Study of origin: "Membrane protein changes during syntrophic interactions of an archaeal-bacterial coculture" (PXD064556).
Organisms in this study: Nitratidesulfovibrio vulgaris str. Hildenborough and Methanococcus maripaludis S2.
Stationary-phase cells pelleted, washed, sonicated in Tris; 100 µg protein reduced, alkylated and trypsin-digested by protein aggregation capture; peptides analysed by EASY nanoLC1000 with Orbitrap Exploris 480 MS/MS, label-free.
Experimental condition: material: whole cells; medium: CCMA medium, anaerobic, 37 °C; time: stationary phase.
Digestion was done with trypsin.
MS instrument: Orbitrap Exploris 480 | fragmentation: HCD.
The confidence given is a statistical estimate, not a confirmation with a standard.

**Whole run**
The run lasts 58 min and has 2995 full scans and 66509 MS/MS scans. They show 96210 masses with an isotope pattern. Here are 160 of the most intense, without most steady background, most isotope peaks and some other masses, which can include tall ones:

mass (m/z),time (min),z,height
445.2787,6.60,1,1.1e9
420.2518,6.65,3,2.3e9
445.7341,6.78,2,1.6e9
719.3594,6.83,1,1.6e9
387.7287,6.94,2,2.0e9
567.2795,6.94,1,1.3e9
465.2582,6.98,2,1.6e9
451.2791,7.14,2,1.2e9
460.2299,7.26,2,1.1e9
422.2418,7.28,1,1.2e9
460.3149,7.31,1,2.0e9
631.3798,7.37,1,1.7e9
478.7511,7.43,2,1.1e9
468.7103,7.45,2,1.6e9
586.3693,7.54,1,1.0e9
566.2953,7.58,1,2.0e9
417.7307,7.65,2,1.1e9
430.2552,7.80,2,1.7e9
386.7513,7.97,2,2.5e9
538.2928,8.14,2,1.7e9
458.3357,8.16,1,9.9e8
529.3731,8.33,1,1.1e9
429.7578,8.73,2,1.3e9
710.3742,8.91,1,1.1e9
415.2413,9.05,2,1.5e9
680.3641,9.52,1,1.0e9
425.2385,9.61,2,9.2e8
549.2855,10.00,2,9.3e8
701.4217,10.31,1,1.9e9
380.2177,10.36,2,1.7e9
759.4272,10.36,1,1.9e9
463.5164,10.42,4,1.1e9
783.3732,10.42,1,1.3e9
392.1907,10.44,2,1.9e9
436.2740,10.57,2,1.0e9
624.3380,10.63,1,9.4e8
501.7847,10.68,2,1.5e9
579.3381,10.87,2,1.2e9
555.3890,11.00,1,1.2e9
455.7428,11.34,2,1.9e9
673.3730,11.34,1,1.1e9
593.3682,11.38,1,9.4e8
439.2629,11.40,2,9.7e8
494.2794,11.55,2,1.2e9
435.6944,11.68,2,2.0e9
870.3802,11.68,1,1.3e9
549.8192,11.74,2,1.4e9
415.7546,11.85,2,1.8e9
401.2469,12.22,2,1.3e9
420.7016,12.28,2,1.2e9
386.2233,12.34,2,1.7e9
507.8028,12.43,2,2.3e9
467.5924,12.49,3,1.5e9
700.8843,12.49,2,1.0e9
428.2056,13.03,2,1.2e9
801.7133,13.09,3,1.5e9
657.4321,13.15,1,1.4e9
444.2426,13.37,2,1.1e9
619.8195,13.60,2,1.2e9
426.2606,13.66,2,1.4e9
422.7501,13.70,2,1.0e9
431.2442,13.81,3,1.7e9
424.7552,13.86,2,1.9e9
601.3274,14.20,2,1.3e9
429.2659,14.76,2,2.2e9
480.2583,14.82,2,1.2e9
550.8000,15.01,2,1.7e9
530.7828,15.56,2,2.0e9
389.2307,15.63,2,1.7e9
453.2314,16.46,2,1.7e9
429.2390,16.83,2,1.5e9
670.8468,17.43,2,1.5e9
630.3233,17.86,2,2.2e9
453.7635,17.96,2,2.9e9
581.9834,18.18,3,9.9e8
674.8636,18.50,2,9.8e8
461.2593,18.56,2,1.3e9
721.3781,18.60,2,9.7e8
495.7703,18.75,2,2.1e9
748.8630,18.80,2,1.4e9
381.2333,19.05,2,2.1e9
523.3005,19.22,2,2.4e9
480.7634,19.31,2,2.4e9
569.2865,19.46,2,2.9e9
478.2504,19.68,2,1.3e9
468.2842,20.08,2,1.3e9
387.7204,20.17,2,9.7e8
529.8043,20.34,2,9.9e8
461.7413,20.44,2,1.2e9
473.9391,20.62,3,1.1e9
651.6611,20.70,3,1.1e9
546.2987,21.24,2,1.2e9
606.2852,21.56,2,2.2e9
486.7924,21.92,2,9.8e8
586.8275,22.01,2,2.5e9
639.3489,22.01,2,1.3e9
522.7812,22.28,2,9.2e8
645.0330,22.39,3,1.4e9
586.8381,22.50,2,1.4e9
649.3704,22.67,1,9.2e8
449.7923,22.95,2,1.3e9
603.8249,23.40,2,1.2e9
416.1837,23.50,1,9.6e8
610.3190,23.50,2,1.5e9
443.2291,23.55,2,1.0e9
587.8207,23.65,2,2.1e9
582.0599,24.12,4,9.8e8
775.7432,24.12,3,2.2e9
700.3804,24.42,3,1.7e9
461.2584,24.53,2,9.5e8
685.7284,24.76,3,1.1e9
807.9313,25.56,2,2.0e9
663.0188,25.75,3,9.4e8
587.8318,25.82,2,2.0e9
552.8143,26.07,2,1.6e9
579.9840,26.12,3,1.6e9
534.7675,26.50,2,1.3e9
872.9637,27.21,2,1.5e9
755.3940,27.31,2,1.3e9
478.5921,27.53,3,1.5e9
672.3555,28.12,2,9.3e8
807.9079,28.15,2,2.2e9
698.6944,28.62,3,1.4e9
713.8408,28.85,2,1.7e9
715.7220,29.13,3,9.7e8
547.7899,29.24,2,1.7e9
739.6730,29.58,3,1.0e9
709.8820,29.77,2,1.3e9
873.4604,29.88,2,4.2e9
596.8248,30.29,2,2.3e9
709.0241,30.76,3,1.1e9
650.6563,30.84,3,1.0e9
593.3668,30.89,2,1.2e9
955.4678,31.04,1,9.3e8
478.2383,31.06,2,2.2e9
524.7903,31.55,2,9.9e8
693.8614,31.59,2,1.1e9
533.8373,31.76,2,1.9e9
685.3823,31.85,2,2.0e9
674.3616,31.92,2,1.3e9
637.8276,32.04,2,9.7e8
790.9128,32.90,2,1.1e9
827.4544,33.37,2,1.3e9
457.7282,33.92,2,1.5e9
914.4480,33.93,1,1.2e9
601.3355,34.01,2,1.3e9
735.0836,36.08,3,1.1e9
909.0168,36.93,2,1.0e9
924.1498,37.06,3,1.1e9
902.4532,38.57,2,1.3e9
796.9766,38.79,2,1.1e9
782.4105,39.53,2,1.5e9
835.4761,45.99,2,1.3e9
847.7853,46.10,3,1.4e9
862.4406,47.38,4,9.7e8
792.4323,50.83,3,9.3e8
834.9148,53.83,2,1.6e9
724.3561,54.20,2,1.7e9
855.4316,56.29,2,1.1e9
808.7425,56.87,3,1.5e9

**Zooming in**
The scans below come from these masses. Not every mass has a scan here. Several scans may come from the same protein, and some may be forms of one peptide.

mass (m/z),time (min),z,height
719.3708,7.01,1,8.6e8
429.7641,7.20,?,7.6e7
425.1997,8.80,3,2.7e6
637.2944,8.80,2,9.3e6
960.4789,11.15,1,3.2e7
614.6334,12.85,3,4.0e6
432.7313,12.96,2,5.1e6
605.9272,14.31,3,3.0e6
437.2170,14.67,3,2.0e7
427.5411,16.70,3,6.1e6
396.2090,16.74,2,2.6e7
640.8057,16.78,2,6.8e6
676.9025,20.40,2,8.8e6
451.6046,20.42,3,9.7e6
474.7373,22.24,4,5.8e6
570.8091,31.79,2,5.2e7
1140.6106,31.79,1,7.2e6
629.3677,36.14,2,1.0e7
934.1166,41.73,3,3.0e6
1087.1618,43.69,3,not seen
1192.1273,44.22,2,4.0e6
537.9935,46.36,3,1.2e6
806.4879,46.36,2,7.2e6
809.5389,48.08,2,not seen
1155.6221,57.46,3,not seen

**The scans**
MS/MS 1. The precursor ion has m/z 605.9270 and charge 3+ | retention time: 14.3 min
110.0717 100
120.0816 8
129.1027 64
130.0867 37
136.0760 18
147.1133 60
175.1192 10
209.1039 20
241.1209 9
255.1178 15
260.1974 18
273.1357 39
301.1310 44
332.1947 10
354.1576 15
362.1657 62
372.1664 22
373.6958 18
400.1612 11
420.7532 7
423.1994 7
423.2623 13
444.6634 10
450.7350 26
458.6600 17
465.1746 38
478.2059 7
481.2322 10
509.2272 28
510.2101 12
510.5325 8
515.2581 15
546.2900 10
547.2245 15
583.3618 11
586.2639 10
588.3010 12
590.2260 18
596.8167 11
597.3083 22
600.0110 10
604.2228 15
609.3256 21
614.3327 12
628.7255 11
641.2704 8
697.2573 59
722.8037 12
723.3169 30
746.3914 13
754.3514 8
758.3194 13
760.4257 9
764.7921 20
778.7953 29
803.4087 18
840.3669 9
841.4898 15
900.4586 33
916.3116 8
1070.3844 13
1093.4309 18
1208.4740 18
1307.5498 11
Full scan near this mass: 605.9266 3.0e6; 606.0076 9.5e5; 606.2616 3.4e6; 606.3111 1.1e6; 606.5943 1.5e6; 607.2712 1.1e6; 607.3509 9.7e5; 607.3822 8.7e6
Fragment annotation: -
Possible sequences: no confident match

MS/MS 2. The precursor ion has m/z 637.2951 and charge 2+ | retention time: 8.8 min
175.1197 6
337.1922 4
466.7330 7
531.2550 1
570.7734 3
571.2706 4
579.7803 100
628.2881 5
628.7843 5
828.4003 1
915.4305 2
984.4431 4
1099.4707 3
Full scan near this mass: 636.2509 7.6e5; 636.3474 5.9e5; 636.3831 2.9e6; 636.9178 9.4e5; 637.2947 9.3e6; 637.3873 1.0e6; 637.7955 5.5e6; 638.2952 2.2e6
Fragment annotation: 175.1197 y1 +R | 337.1922 y6²⁺ | 466.7330 y9²⁺ +SGD | 531.2550 y10²⁺ +E | 579.7803 y11²⁺ +P | 984.4431 b10 | 1099.4707 b11 +D | 828.4003 y8-NH3 | 915.4305 y9-NH3 | 570.7734 y11-H2O²⁺ | 571.2706 y11-NH3²⁺ | 628.2881 parent-H2O²⁺ | 628.7843 parent-NH3²⁺
Possible sequences:
- DPESGDRIGGDR 99%

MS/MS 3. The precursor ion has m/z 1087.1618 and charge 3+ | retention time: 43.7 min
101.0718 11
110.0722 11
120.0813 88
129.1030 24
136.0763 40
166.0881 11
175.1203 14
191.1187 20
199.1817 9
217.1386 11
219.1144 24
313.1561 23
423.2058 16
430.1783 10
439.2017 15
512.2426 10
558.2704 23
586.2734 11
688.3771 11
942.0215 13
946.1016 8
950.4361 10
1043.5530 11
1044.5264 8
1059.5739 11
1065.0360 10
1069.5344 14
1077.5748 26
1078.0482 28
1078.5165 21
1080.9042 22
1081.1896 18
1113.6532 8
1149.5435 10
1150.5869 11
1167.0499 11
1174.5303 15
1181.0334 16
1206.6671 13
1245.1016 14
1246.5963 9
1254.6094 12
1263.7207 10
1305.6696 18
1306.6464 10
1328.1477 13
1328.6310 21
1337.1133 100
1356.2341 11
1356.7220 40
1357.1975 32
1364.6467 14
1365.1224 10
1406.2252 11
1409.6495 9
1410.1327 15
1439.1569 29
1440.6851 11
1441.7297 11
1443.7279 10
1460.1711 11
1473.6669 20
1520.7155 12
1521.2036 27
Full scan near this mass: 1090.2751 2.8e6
Fragment annotation: 166.0881 y1 +F | 313.1561 y2 +F | 1174.5303 y20²⁺ | 1337.1133 y23²⁺ +PLD | 1439.1569 y25²⁺ +GF | 1520.7155 y26²⁺ +Y | 219.1144 b2 +FA | 439.2017 b4 +YG | 586.2734 b5 +F | 1409.6495 b25²⁺ | 1473.6669 b26²⁺ +Q | 423.2058 y3-H2O | 191.1187 a2 | 512.2426 internal PLDEG | 101.0718 Q immonium | 110.0722 H immonium | 120.0813 F immonium | 136.0763 Y immonium
Possible sequences:
- FAYGFPLDEGRDGEQHSGRFEFSMGQFF at M+1 90%

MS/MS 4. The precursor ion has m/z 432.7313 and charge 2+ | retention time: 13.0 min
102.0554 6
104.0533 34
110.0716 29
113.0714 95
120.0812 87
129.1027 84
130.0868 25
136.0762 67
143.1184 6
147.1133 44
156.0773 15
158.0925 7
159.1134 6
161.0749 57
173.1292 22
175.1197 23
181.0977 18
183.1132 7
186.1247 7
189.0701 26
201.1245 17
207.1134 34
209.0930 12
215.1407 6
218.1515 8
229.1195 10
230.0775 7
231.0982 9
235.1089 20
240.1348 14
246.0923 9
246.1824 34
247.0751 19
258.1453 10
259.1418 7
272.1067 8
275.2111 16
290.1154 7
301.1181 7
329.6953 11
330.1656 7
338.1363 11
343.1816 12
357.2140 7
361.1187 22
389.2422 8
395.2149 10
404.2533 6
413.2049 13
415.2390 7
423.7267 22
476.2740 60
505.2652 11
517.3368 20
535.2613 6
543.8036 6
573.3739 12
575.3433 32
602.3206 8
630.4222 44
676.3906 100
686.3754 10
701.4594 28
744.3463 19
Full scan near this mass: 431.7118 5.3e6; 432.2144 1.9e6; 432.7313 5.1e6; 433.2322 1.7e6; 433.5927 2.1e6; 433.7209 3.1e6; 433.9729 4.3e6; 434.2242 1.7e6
Fragment annotation: 147.1133 y1 +K | 246.1824 y2 +V | 476.2740 y4 +TE | 575.3433 y5 +V | 676.3906 y6 +T | 189.0701 b2 +GM | 290.1154 b3 +T | 129.1027 y1-H2O | 130.0868 y1-NH3 | 357.2140 y3-H2O | 329.6953 y6-H2O²⁺ | 395.2149 y7-H2O²⁺ | 272.1067 b3-H2O | 161.0749 a2 | 423.7267 parent-H2O²⁺ | 330.1656 internal VTE | 102.0554 E immonium | 104.0533 M immonium
Possible sequences:
- GMTVTEVK 99%

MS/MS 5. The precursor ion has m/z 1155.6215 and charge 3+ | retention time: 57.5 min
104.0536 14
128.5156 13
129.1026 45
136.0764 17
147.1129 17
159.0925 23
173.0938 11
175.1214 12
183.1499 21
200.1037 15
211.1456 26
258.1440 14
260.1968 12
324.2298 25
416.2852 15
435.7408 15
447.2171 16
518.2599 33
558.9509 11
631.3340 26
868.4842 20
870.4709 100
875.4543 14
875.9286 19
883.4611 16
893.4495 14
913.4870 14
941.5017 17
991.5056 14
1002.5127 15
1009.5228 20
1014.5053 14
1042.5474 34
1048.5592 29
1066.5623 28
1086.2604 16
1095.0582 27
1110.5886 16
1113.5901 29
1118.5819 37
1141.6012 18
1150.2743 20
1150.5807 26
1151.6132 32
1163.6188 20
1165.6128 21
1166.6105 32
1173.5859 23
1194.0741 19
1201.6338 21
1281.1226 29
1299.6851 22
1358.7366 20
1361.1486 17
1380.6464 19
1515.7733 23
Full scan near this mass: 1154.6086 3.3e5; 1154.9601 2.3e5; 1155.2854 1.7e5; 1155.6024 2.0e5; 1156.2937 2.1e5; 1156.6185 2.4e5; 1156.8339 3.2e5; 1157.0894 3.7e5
Fragment annotation: -
Possible sequences: unidentified

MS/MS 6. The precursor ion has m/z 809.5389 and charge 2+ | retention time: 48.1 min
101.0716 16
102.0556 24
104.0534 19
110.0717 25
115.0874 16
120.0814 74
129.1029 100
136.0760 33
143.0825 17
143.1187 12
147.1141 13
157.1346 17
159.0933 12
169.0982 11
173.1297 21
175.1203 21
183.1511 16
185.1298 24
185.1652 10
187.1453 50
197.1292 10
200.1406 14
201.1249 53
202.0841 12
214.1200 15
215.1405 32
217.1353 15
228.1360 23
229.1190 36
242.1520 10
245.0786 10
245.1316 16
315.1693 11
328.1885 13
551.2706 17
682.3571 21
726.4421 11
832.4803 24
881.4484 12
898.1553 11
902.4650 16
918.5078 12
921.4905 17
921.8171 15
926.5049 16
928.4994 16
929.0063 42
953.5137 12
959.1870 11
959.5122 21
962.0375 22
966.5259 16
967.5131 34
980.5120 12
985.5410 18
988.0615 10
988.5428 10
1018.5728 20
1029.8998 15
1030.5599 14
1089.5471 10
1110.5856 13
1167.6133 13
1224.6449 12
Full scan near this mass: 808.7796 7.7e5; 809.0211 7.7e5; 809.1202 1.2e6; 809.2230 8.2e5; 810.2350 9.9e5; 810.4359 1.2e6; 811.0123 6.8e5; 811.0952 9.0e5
Fragment annotation: -
Possible sequences: none found

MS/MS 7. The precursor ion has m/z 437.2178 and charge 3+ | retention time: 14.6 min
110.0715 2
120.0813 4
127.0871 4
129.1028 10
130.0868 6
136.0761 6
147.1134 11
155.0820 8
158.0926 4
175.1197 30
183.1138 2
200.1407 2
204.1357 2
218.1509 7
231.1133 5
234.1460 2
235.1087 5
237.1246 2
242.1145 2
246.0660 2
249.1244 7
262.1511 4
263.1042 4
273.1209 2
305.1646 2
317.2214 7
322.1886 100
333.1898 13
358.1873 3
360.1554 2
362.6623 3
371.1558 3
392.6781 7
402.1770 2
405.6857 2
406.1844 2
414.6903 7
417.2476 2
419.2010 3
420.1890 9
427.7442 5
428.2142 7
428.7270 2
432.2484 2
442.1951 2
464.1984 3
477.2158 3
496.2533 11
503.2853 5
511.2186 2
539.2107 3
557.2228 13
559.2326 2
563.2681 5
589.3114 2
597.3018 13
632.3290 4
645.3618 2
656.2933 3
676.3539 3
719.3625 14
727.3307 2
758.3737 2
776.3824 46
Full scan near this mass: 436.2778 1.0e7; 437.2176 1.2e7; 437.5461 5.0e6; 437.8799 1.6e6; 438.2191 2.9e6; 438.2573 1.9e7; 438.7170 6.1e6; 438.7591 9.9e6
Fragment annotation: -
Possible sequences: no reliable match

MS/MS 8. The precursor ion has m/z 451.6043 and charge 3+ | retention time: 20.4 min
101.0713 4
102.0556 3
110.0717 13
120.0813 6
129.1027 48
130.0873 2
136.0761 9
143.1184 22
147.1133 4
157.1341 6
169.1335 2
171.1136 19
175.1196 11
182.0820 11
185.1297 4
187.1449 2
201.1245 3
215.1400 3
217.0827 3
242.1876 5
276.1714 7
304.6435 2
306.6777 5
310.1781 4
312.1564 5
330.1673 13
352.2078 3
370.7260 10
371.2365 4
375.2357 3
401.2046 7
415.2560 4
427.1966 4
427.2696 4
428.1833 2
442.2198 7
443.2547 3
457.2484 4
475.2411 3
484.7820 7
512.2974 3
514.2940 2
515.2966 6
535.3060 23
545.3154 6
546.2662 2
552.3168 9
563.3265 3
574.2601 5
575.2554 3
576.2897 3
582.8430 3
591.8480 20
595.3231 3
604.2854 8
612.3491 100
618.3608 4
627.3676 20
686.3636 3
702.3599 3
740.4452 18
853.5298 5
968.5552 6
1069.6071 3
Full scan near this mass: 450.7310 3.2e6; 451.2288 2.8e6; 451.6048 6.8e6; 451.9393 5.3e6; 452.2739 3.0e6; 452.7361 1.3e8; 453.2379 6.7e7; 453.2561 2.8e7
Fragment annotation: 175.1196 y1 +R | 515.2966 y5 | 612.3491 y6 +P | 306.6777 y6²⁺ | 740.4452 y7 +K | 370.7260 y7²⁺ | 853.5298 y8 +I | 427.2696 y8²⁺ | 968.5552 y9 +D | 484.7820 y9²⁺ | 1069.6071 y10 +T | 535.3060 y10²⁺ | 591.8480 y11²⁺ +L | 627.3676 y12²⁺ +A | 171.1136 b2 +VA | 595.3231 y6-NH3 | 582.8430 y11-H2O²⁺ | 618.3608 y12-H2O²⁺ | 143.1184 a2 | 157.1341 internal AL-CO | 185.1297 internal AL | 187.1449 internal LT-CO | 215.1400 internal LT | 217.0827 internal TD | 242.1876 internal IK | 312.1564 internal LTD-H2O | 330.1673 internal LTD | 401.2046 internal ALTD | 443.2547 internal LTDI
Possible sequences:
- VALTDIKPGSPVR 99%

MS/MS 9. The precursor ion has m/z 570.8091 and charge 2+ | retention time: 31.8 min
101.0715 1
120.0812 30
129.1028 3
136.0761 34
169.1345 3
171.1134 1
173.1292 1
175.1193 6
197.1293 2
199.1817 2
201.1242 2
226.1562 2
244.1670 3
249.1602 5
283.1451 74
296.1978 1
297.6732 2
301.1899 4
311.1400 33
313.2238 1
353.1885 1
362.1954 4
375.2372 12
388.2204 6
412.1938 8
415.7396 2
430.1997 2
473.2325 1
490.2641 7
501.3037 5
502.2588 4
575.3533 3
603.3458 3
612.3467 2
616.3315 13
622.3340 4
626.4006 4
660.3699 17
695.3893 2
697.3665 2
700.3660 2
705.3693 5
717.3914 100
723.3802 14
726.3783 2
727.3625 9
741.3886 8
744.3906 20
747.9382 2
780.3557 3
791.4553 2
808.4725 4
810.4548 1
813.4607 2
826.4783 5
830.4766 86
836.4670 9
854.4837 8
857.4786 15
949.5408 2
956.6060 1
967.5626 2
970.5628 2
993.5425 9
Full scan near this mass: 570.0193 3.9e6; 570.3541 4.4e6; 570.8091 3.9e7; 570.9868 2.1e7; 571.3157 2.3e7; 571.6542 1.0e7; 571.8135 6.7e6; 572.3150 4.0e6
Fragment annotation: 175.1193 y1 +R | 375.2372 y3 +SI | 490.2641 y4 +D | 603.3458 y5 +I | 660.3699 y6 +G | 717.3914 y7 +G | 830.4766 y8 +I | 415.7396 y8²⁺ | 993.5425 y9 +Y | 311.1400 b2 +FY | 473.2325 y4-NH3 | 700.3660 y7-NH3 | 283.1451 a2 | 171.1134 internal IG | 173.1292 internal SI-CO | 201.1242 internal SI | 120.0812 F immonium | 136.0761 Y immonium
Possible sequences:
- FYIGGIDSIR 99%
Likely also present: ESGRPLTILQDLSGPK (3+, m/z 570.99): 244.1670 y2 | 301.1899 y3 | 388.2204 y4 | 501.3037 y5 | 616.3315 y6 | 741.3886 b7 | 744.3906 y7 | 857.4786 y8 | 967.5626 b9 | 970.5628 y9

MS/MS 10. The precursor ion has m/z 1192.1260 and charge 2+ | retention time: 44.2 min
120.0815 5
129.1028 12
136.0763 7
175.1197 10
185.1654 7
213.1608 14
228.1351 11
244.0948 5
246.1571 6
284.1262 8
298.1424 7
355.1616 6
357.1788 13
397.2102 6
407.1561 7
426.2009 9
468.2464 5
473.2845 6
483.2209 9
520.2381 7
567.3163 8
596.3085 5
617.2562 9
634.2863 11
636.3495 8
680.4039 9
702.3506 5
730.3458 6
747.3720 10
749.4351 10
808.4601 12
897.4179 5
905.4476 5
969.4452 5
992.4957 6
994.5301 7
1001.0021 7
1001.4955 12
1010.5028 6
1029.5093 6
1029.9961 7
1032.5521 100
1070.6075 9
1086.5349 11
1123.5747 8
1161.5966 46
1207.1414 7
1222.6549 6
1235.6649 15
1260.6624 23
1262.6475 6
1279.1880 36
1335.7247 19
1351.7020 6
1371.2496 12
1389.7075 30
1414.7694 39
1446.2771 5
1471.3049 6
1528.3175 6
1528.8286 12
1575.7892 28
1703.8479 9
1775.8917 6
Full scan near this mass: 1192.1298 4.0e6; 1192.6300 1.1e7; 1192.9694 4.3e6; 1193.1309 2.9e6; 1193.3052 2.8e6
Fragment annotation: 175.1197 y1 +R | 246.1571 y2 +A | 473.2845 y4 +NL | 636.3495 y5 +Y | 749.4351 y6 +L | 1032.5521 y9 +PGE | 1161.5966 y10 +E | 1260.6624 y11 +V | 1389.7075 y12 +E | 1575.7892 y13 +W | 1703.8479 y14 +Q | 1001.0021 y17²⁺ +PEA | 1029.5093 y18²⁺ +G | 213.1608 b2 +VL | 680.4039 b7 | 808.4601 b8 +Q | 1123.5747 b10 +WE | 1222.6549 b11 +V | 1351.7020 b12 +E | 185.1654 a2 | 228.1351 internal NL | 284.1262 internal GPE | 298.1424 internal PEA | 355.1616 internal GPEA | 397.2102 internal LGPE | 426.2009 internal PEAQ | 136.0763 Y immonium | 1001.4955 y17²⁺ iso1
Possible sequences:
- VLLGPEAQWEVEPGELYNLAR 99%

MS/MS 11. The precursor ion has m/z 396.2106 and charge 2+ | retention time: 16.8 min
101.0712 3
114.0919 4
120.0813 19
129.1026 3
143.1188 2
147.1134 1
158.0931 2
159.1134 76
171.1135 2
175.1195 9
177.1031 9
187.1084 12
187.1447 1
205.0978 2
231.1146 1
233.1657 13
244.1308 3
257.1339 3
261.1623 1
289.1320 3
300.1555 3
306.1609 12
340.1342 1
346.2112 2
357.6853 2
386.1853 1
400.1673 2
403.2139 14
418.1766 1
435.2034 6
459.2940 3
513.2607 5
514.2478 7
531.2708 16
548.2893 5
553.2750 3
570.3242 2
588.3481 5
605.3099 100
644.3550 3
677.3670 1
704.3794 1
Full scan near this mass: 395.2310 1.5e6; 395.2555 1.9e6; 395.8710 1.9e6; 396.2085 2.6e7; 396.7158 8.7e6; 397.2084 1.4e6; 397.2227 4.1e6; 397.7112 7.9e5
Fragment annotation: 175.1195 y1 +R | 306.1609 y2 +M | 435.2034 y3 +E | 548.2893 y4 +L | 605.3099 y5 +G | 704.3794 y6 +V | 187.1084 b2 +SV | 244.1308 b3 +G | 158.0931 y1-NH3 | 289.1320 y2-NH3 | 418.1766 y3-NH3 | 159.1134 a2 | 143.1188 internal GL-CO | 171.1135 internal GL | 300.1555 internal GLE
Possible sequences:
- SVGLEMR 99%

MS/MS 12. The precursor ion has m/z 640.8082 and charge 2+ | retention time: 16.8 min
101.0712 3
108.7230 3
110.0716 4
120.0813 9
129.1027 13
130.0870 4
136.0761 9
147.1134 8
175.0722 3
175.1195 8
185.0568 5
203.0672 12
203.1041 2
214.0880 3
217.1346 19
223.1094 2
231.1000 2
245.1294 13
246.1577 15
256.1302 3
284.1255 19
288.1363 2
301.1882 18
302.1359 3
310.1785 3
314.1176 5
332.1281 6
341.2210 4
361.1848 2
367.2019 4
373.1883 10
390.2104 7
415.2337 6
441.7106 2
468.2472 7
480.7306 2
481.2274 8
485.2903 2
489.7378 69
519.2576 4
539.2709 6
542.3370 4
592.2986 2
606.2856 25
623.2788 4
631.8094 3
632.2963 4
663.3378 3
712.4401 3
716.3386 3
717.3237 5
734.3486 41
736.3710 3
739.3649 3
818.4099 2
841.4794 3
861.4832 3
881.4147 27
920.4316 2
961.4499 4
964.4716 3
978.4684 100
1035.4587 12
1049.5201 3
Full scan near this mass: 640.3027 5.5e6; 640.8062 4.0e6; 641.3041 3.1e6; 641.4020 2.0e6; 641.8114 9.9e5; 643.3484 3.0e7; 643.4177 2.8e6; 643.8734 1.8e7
Fragment annotation: 175.1195 y1 +R | 390.2104 y3 +SQ | 519.2576 y4 +E | 606.2856 y5 +S | 734.3486 y6 +Q | 881.4147 y7 +F | 978.4684 y8 +P | 489.7378 y8²⁺ | 539.2709 y9²⁺ +V | 203.0672 b2 +DS | 302.1359 b3 +V | 373.1883 y3-NH3 | 716.3386 y6-H2O | 717.3237 y6-NH3 | 961.4499 y8-NH3 | 480.7306 y8-H2O²⁺ | 481.2274 y8-NH3²⁺ | 185.0568 b2-H2O | 284.1255 b3-H2O | 175.0722 a2 | 217.1346 internal PF-CO | 245.1294 internal PF | 101.0712 Q immonium | 120.0813 F immonium
Possible sequences:
- DSVPFQSESQR at M+1 90%

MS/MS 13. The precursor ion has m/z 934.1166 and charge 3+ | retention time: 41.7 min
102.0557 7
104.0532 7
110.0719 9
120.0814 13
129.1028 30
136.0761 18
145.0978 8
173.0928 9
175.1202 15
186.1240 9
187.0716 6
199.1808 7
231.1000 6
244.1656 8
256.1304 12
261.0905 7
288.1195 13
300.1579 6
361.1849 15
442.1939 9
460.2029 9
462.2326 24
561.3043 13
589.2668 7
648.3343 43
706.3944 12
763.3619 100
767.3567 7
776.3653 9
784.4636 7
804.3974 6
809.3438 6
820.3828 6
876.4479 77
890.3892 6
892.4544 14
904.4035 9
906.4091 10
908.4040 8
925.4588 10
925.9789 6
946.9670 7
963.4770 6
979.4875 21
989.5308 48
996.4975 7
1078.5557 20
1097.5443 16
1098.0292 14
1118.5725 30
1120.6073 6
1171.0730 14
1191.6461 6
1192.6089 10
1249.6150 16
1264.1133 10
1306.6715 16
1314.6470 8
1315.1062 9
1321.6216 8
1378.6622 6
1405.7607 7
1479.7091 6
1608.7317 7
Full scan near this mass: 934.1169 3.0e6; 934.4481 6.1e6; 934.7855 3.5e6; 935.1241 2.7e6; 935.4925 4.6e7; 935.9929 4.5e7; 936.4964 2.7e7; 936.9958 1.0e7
Fragment annotation: 175.1202 y1 +R | 361.1849 y3 +GE | 462.2326 y4 +T | 561.3043 y5 +V | 648.3343 y6 +S | 763.3619 y7 +D | 876.4479 y8 +I | 989.5308 y9 +L | 1118.5725 y10 +E | 1249.6150 y11 +M | 1378.6622 y12 +E | 1479.7091 y13 +T | 946.9670 y17²⁺ | 996.4975 y18²⁺ +V | 1097.5443 y20²⁺ +SD | 1171.0730 y21²⁺ +F | 1264.1133 y23²⁺ +GE | 173.0928 b2 +AT | 460.2029 b5 +TGE | 809.3438 b8 +FSD | 908.4040 b9 +V | 1321.6216 b13 | 776.3653 b15²⁺ +TE | 906.4091 b17²⁺ +ME | 256.1304 b3-H2O | 442.1939 b5-H2O | 589.2668 b6-H2O | 890.3892 b9-H2O | 767.3567 b15-H2O²⁺ | 145.0978 a2 | 186.1240 internal GK | 231.1000 internal ET | 261.0905 internal EM | 288.1195 internal TGE | 102.0557 E immonium | 104.0532 M immonium | 120.0814 F immonium
Possible sequences:
- ATTGEFSDVGKVETEMELIDSVTGER 99%
Likely also present: EGLYVDIVSGEPLFSSR (2+, m/z 934.48): 187.0716 b2 | 300.1579 b3 | 706.3944 y6 | 892.4544 y8 | 979.4875 y9 | 1078.5557 y10 | 1191.6461 y11 | 1306.6715 y12

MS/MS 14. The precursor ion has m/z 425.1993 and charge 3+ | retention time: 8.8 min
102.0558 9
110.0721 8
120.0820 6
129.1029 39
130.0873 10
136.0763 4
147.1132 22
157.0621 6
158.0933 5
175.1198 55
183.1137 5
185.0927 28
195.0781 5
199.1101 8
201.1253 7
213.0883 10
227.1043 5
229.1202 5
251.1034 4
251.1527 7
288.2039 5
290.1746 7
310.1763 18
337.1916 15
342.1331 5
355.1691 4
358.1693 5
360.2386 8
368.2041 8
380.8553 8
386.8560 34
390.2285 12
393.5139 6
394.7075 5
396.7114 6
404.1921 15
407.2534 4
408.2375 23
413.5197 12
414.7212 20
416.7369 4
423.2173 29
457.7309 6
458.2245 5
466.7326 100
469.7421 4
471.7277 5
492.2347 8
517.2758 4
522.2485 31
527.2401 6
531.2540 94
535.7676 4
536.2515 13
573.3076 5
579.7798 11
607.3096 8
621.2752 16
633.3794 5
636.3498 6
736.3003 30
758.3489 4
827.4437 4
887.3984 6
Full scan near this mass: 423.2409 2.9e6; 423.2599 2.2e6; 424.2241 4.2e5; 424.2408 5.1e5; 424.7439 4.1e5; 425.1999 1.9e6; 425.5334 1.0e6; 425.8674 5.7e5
The same neutral mass as scan 2, at another charge and at about the same time. Recurring here: scan 2's y1, y6²⁺, y9²⁺, y10²⁺ and y11²⁺.
Fragment annotation: 175.1198 y1 +R | 404.1921 y4 +GGD | 517.2758 y5 +I | 337.1916 y6²⁺ +R | 394.7075 y7²⁺ +D | 423.2173 y8²⁺ +G | 466.7326 y9²⁺ +S | 531.2540 y10²⁺ +E | 579.7798 y11²⁺ +P | 386.8560 y11³⁺ | 213.0883 b2 +DP | 342.1331 b3 +E | 158.0933 y1-NH3 | 457.7309 y9-H2O²⁺ | 458.2245 y9-NH3²⁺ | 522.2485 y10-H2O²⁺ | 195.0781 b2-H2O | 185.0927 a2 | 199.1101 internal PE-CO | 227.1043 internal PE | 102.0558 E immonium
Possible sequences:
- DPESGDRIGGDR 99%

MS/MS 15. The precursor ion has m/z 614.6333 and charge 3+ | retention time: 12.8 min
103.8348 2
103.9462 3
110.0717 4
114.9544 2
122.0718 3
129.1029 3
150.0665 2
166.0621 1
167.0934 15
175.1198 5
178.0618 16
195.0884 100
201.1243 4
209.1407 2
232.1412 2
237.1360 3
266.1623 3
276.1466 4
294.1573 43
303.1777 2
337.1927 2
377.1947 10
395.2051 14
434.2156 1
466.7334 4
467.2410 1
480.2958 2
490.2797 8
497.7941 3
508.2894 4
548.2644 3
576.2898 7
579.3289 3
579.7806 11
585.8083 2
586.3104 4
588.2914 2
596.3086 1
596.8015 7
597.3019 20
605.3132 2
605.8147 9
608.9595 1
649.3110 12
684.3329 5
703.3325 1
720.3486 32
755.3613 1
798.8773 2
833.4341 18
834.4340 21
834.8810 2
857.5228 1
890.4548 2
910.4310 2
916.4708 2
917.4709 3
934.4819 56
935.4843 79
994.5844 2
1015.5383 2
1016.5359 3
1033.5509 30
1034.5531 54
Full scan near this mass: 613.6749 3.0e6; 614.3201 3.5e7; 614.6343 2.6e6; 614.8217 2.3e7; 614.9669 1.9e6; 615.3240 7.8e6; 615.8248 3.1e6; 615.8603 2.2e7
Against scan 14, the neutral mass is about 568.30 Da heavier. Shared peaks include that scan's y1, y6²⁺, y9²⁺ and y11²⁺. Shifted by that mass, divided by the ion's charge: scan 14's b3 to 910.4310 (b8 here), y11³⁺ to 576.2898 (y16³⁺ here).
Fragment annotation: 175.1198 y1 +R | 337.1927 y6²⁺ | 466.7334 y9²⁺ +SGD | 579.7806 y11²⁺ +PE | 576.2898 y16³⁺ | 684.3329 b6 | 910.4310 b8 +PE | 755.3613 y14-NH3²⁺ | 798.8773 y15-NH3²⁺ | 201.1243 a2 | 608.9595 parent-NH3³⁺
Possible sequences:
- DISPRDPESGDRIGGDR 90%

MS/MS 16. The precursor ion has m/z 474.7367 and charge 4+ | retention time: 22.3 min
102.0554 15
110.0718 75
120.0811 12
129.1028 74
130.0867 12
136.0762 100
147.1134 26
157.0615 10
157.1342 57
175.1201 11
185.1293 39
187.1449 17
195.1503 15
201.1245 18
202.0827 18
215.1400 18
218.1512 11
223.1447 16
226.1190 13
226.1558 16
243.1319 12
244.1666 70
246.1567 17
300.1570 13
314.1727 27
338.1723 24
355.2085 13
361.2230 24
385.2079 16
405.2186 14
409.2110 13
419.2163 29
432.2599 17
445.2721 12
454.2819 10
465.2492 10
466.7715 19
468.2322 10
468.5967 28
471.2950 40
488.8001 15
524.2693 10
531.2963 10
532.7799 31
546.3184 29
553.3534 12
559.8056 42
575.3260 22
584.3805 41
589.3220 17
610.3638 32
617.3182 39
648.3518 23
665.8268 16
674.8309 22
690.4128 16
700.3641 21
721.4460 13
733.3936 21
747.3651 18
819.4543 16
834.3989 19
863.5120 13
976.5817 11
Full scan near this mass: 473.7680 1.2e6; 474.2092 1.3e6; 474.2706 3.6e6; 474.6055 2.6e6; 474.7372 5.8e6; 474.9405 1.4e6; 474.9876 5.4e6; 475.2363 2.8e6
Fragment annotation: -
Possible sequences: none found

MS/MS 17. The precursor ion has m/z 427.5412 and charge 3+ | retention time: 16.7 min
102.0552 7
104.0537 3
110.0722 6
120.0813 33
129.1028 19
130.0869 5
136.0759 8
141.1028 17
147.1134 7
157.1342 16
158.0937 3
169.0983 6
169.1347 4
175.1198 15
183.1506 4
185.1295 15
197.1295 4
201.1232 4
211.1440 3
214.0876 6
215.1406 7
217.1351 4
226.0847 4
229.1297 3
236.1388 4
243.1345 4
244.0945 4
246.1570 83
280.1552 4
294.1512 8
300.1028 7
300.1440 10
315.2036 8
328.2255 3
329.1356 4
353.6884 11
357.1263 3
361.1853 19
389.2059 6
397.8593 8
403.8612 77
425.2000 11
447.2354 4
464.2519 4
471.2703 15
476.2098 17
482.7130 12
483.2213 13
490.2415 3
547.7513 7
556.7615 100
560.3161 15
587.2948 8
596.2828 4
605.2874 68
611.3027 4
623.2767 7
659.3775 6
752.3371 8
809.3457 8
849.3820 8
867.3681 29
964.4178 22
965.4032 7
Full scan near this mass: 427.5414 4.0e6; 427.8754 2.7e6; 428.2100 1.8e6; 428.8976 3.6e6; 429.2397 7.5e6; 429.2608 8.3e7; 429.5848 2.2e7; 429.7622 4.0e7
Fragment annotation: 175.1198 y1 +R | 246.1570 y2 +A | 361.1853 y3 +D | 476.2098 y4 +D | 623.2767 y5 +F | 809.3457 y7 +GE | 483.2213 y8²⁺ +R | 556.7615 y9²⁺ +F | 605.2874 y10²⁺ +P | 403.8612 y10³⁺ | 169.0983 b2 +AP | 158.0937 y1-NH3 | 229.1297 y2-NH3 | 547.7513 y9-H2O²⁺ | 596.2828 y10-H2O²⁺ | 141.1028 a2 | 490.2415 internal FRGE | 587.2948 internal PFRGE | 102.0552 E immonium | 120.0813 F immonium
Possible sequences:
- APFRGEFDDAR 99%

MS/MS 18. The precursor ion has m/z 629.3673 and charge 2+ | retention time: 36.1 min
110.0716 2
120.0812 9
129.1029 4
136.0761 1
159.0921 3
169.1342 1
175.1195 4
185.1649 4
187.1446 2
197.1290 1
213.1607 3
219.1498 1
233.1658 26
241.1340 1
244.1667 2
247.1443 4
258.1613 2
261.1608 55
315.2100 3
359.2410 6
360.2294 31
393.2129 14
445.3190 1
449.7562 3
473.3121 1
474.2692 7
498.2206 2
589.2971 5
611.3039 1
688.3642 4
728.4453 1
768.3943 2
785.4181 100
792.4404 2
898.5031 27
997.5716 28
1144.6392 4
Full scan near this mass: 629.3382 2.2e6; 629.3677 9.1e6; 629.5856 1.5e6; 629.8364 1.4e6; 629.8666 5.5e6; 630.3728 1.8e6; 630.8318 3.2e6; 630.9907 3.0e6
Fragment annotation: 175.1195 y1 +R | 359.2410 y3 +AI | 474.2692 y4 +D | 589.2971 y5 +D | 688.3642 y6 +V | 785.4181 y7 +P | 393.2129 y7²⁺ | 898.5031 y8 +L | 449.7562 y8²⁺ | 997.5716 y9 +V | 1144.6392 y10 +F | 261.1608 b2 +IF | 360.2294 b3 +V | 473.3121 b4 +L | 768.3943 y7-NH3 | 233.1658 a2 | 445.3190 a4 | 169.1342 internal PV-CO | 185.1649 internal VL-CO | 197.1290 internal PV | 213.1607 internal VL | 219.1498 internal FV-CO | 247.1443 internal FV | 498.2206 internal PVDDA | 611.3039 internal PVDDAI | 120.0812 F immonium
Possible sequences:
- IFVLPVDDAIR 99%

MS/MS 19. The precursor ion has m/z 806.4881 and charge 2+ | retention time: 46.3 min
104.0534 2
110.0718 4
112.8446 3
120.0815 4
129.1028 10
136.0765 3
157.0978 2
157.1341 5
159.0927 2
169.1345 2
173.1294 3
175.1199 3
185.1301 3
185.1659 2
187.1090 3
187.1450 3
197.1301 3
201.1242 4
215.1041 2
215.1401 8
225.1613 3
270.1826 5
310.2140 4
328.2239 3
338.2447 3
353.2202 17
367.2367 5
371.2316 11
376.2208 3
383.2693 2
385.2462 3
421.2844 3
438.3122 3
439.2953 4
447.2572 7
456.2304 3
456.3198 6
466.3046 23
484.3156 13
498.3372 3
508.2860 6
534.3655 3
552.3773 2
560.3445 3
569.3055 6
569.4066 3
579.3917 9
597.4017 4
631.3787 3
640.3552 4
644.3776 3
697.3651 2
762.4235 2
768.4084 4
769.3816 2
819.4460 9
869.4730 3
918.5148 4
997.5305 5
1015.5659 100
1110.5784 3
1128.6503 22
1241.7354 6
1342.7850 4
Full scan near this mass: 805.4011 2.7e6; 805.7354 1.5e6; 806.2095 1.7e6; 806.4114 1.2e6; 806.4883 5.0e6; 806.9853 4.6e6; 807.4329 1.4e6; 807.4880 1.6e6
Fragment annotation: 376.2208 y4 | 447.2572 y5 +A | 560.3445 y6 +I | 631.3787 y7 +A | 762.4235 y8 +M | 819.4460 y9 +G | 918.5148 y10 +V | 1015.5659 y11 +P | 508.2860 y11²⁺ | 1128.6503 y12 +L | 1241.7354 y13 +L | 1342.7850 y14 +T | 157.0978 b2 +GV | 270.1826 b3 +L | 371.2316 b4 +T | 484.3156 b5 +L | 597.4017 b6 +L | 353.2202 b4-H2O | 466.3046 b5-H2O | 579.3917 b6-H2O | 129.1028 a2 | 456.3198 a5 | 569.4066 a6 | 157.1341 internal AI-CO | 169.1345 internal PV-CO | 185.1301 internal AI | 187.1450 internal LT-CO | 197.1301 internal PV | 215.1401 internal LT | 310.2140 internal LPV | 328.2239 internal LTL | 367.2367 internal LPVG | 456.2304 internal PVGMA | 104.0534 M immonium
Possible sequences:
- GVLTLLPVGMAIAGATK 99%

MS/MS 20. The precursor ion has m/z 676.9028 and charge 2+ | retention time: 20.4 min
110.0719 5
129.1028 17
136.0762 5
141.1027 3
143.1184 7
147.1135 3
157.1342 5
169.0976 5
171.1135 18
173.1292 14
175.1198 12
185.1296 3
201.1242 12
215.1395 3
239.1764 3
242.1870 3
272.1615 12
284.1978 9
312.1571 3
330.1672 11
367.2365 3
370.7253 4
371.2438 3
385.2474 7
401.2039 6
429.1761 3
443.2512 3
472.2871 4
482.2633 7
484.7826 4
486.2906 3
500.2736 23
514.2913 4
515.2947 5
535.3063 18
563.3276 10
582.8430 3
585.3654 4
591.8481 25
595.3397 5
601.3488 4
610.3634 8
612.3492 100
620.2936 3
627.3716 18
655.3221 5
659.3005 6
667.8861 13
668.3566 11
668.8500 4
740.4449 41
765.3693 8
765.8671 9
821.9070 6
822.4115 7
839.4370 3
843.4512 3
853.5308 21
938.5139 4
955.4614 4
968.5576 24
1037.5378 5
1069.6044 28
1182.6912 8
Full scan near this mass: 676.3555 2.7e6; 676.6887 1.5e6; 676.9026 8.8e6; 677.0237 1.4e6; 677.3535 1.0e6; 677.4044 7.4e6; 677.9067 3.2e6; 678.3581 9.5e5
Same neutral mass as scan 8, in a different charge state and at about the same time. The peaks in common include scan 8's y7²⁺, y8, y9, y9²⁺, y10, y10²⁺, y11²⁺ and y12²⁺.
Fragment annotation: 175.1198 y1 +R | 371.2438 y3 +PV | 515.2947 y5 +GS | 612.3492 y6 +P | 740.4449 y7 +K | 370.7253 y7²⁺ | 853.5308 y8 +I | 968.5576 y9 +D | 484.7826 y9²⁺ | 1069.6044 y10 +T | 535.3063 y10²⁺ | 1182.6912 y11 +L | 591.8481 y11²⁺ | 627.3716 y12²⁺ +A | 171.1135 b2 +VA | 284.1978 b3 +L | 385.2474 b4 +T | 500.2736 b5 +D | 582.8430 y11-H2O²⁺ | 367.2365 b4-H2O | 482.2633 b5-H2O | 143.1184 a2 | 157.1342 internal AL-CO | 185.1296 internal AL | 215.1395 internal LT | 242.1870 internal IK | 312.1571 internal LTD-H2O | 330.1672 internal LTD | 401.2039 internal ALTD | 443.2512 internal LTDI
Possible sequences:
- VALTDIKPGSPVR 99%

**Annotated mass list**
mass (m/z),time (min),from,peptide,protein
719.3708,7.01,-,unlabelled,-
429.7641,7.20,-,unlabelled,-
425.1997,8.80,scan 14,DPESGDRIGGDR,bamA
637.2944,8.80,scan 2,DPESGDRIGGDR,bamA
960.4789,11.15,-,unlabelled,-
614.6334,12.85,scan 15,DISPRDPESGDRIGGDR,bamA
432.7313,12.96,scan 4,GMTVTEVK,glnB-1
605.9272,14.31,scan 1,unlabelled,-
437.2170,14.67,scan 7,unlabelled,-
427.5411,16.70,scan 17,APFRGEFDDAR,"Lipoprotein, putative (Q72FH0)"
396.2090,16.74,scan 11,SVGLEMR,bamA
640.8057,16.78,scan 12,DSVPFQSESQR at M+1,PhoH-related protein (Q72EX6)
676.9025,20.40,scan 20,VALTDIKPGSPVR,"Lipoprotein, putative (Q72FH0)"
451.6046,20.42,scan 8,VALTDIKPGSPVR,"Lipoprotein, putative (Q72FH0)"
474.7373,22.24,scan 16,unlabelled,-
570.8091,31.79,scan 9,FYIGGIDSIR,bamA
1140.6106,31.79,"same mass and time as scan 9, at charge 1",FYIGGIDSIR,bamA
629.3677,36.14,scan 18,IFVLPVDDAIR,glnB-1
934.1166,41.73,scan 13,ATTGEFSDVGKVETEMELIDSVTGER,"Lipoprotein, putative (Q72FH0)"
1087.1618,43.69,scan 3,FAYGFPLDEGRDGEQHSGRFEFSMGQFF at M+1,bamA
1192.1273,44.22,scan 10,VLLGPEAQWEVEPGELYNLAR,"Lipoprotein, putative (Q72FH0)"
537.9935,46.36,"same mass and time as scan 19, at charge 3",GVLTLLPVGMAIAGATK,"Lipoprotein, putative (Q72FH0)"
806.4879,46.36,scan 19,GVLTLLPVGMAIAGATK,"Lipoprotein, putative (Q72FH0)"
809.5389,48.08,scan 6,unlabelled,-
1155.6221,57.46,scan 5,unlabelled,-

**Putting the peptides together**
- Scans 2, 3, 9, 11, 14 and 15: 5 peptides of Outer membrane protein assembly factor BamA (bamA, Q729H8, Nitratidesulfovibrio vulgaris). These scans cover residues 672-681, 687-703, 748-754 and 764-791 of its 791 residues.
- Scans 4 and 18: 2 peptides of Nitrogen regulatory protein P-II (glnB-1, Q72CQ1, Nitratidesulfovibrio vulgaris). These scans cover residues 27-34 and 91-101 of its 112 residues.
- Scans 8, 10, 13, 17, 19 and 20: 5 peptides of Lipoprotein, putative (DVU_0243, Q72FH0, Nitratidesulfovibrio vulgaris). These scans cover residues 74-94, 123-178 and 191-201 of its 222 residues.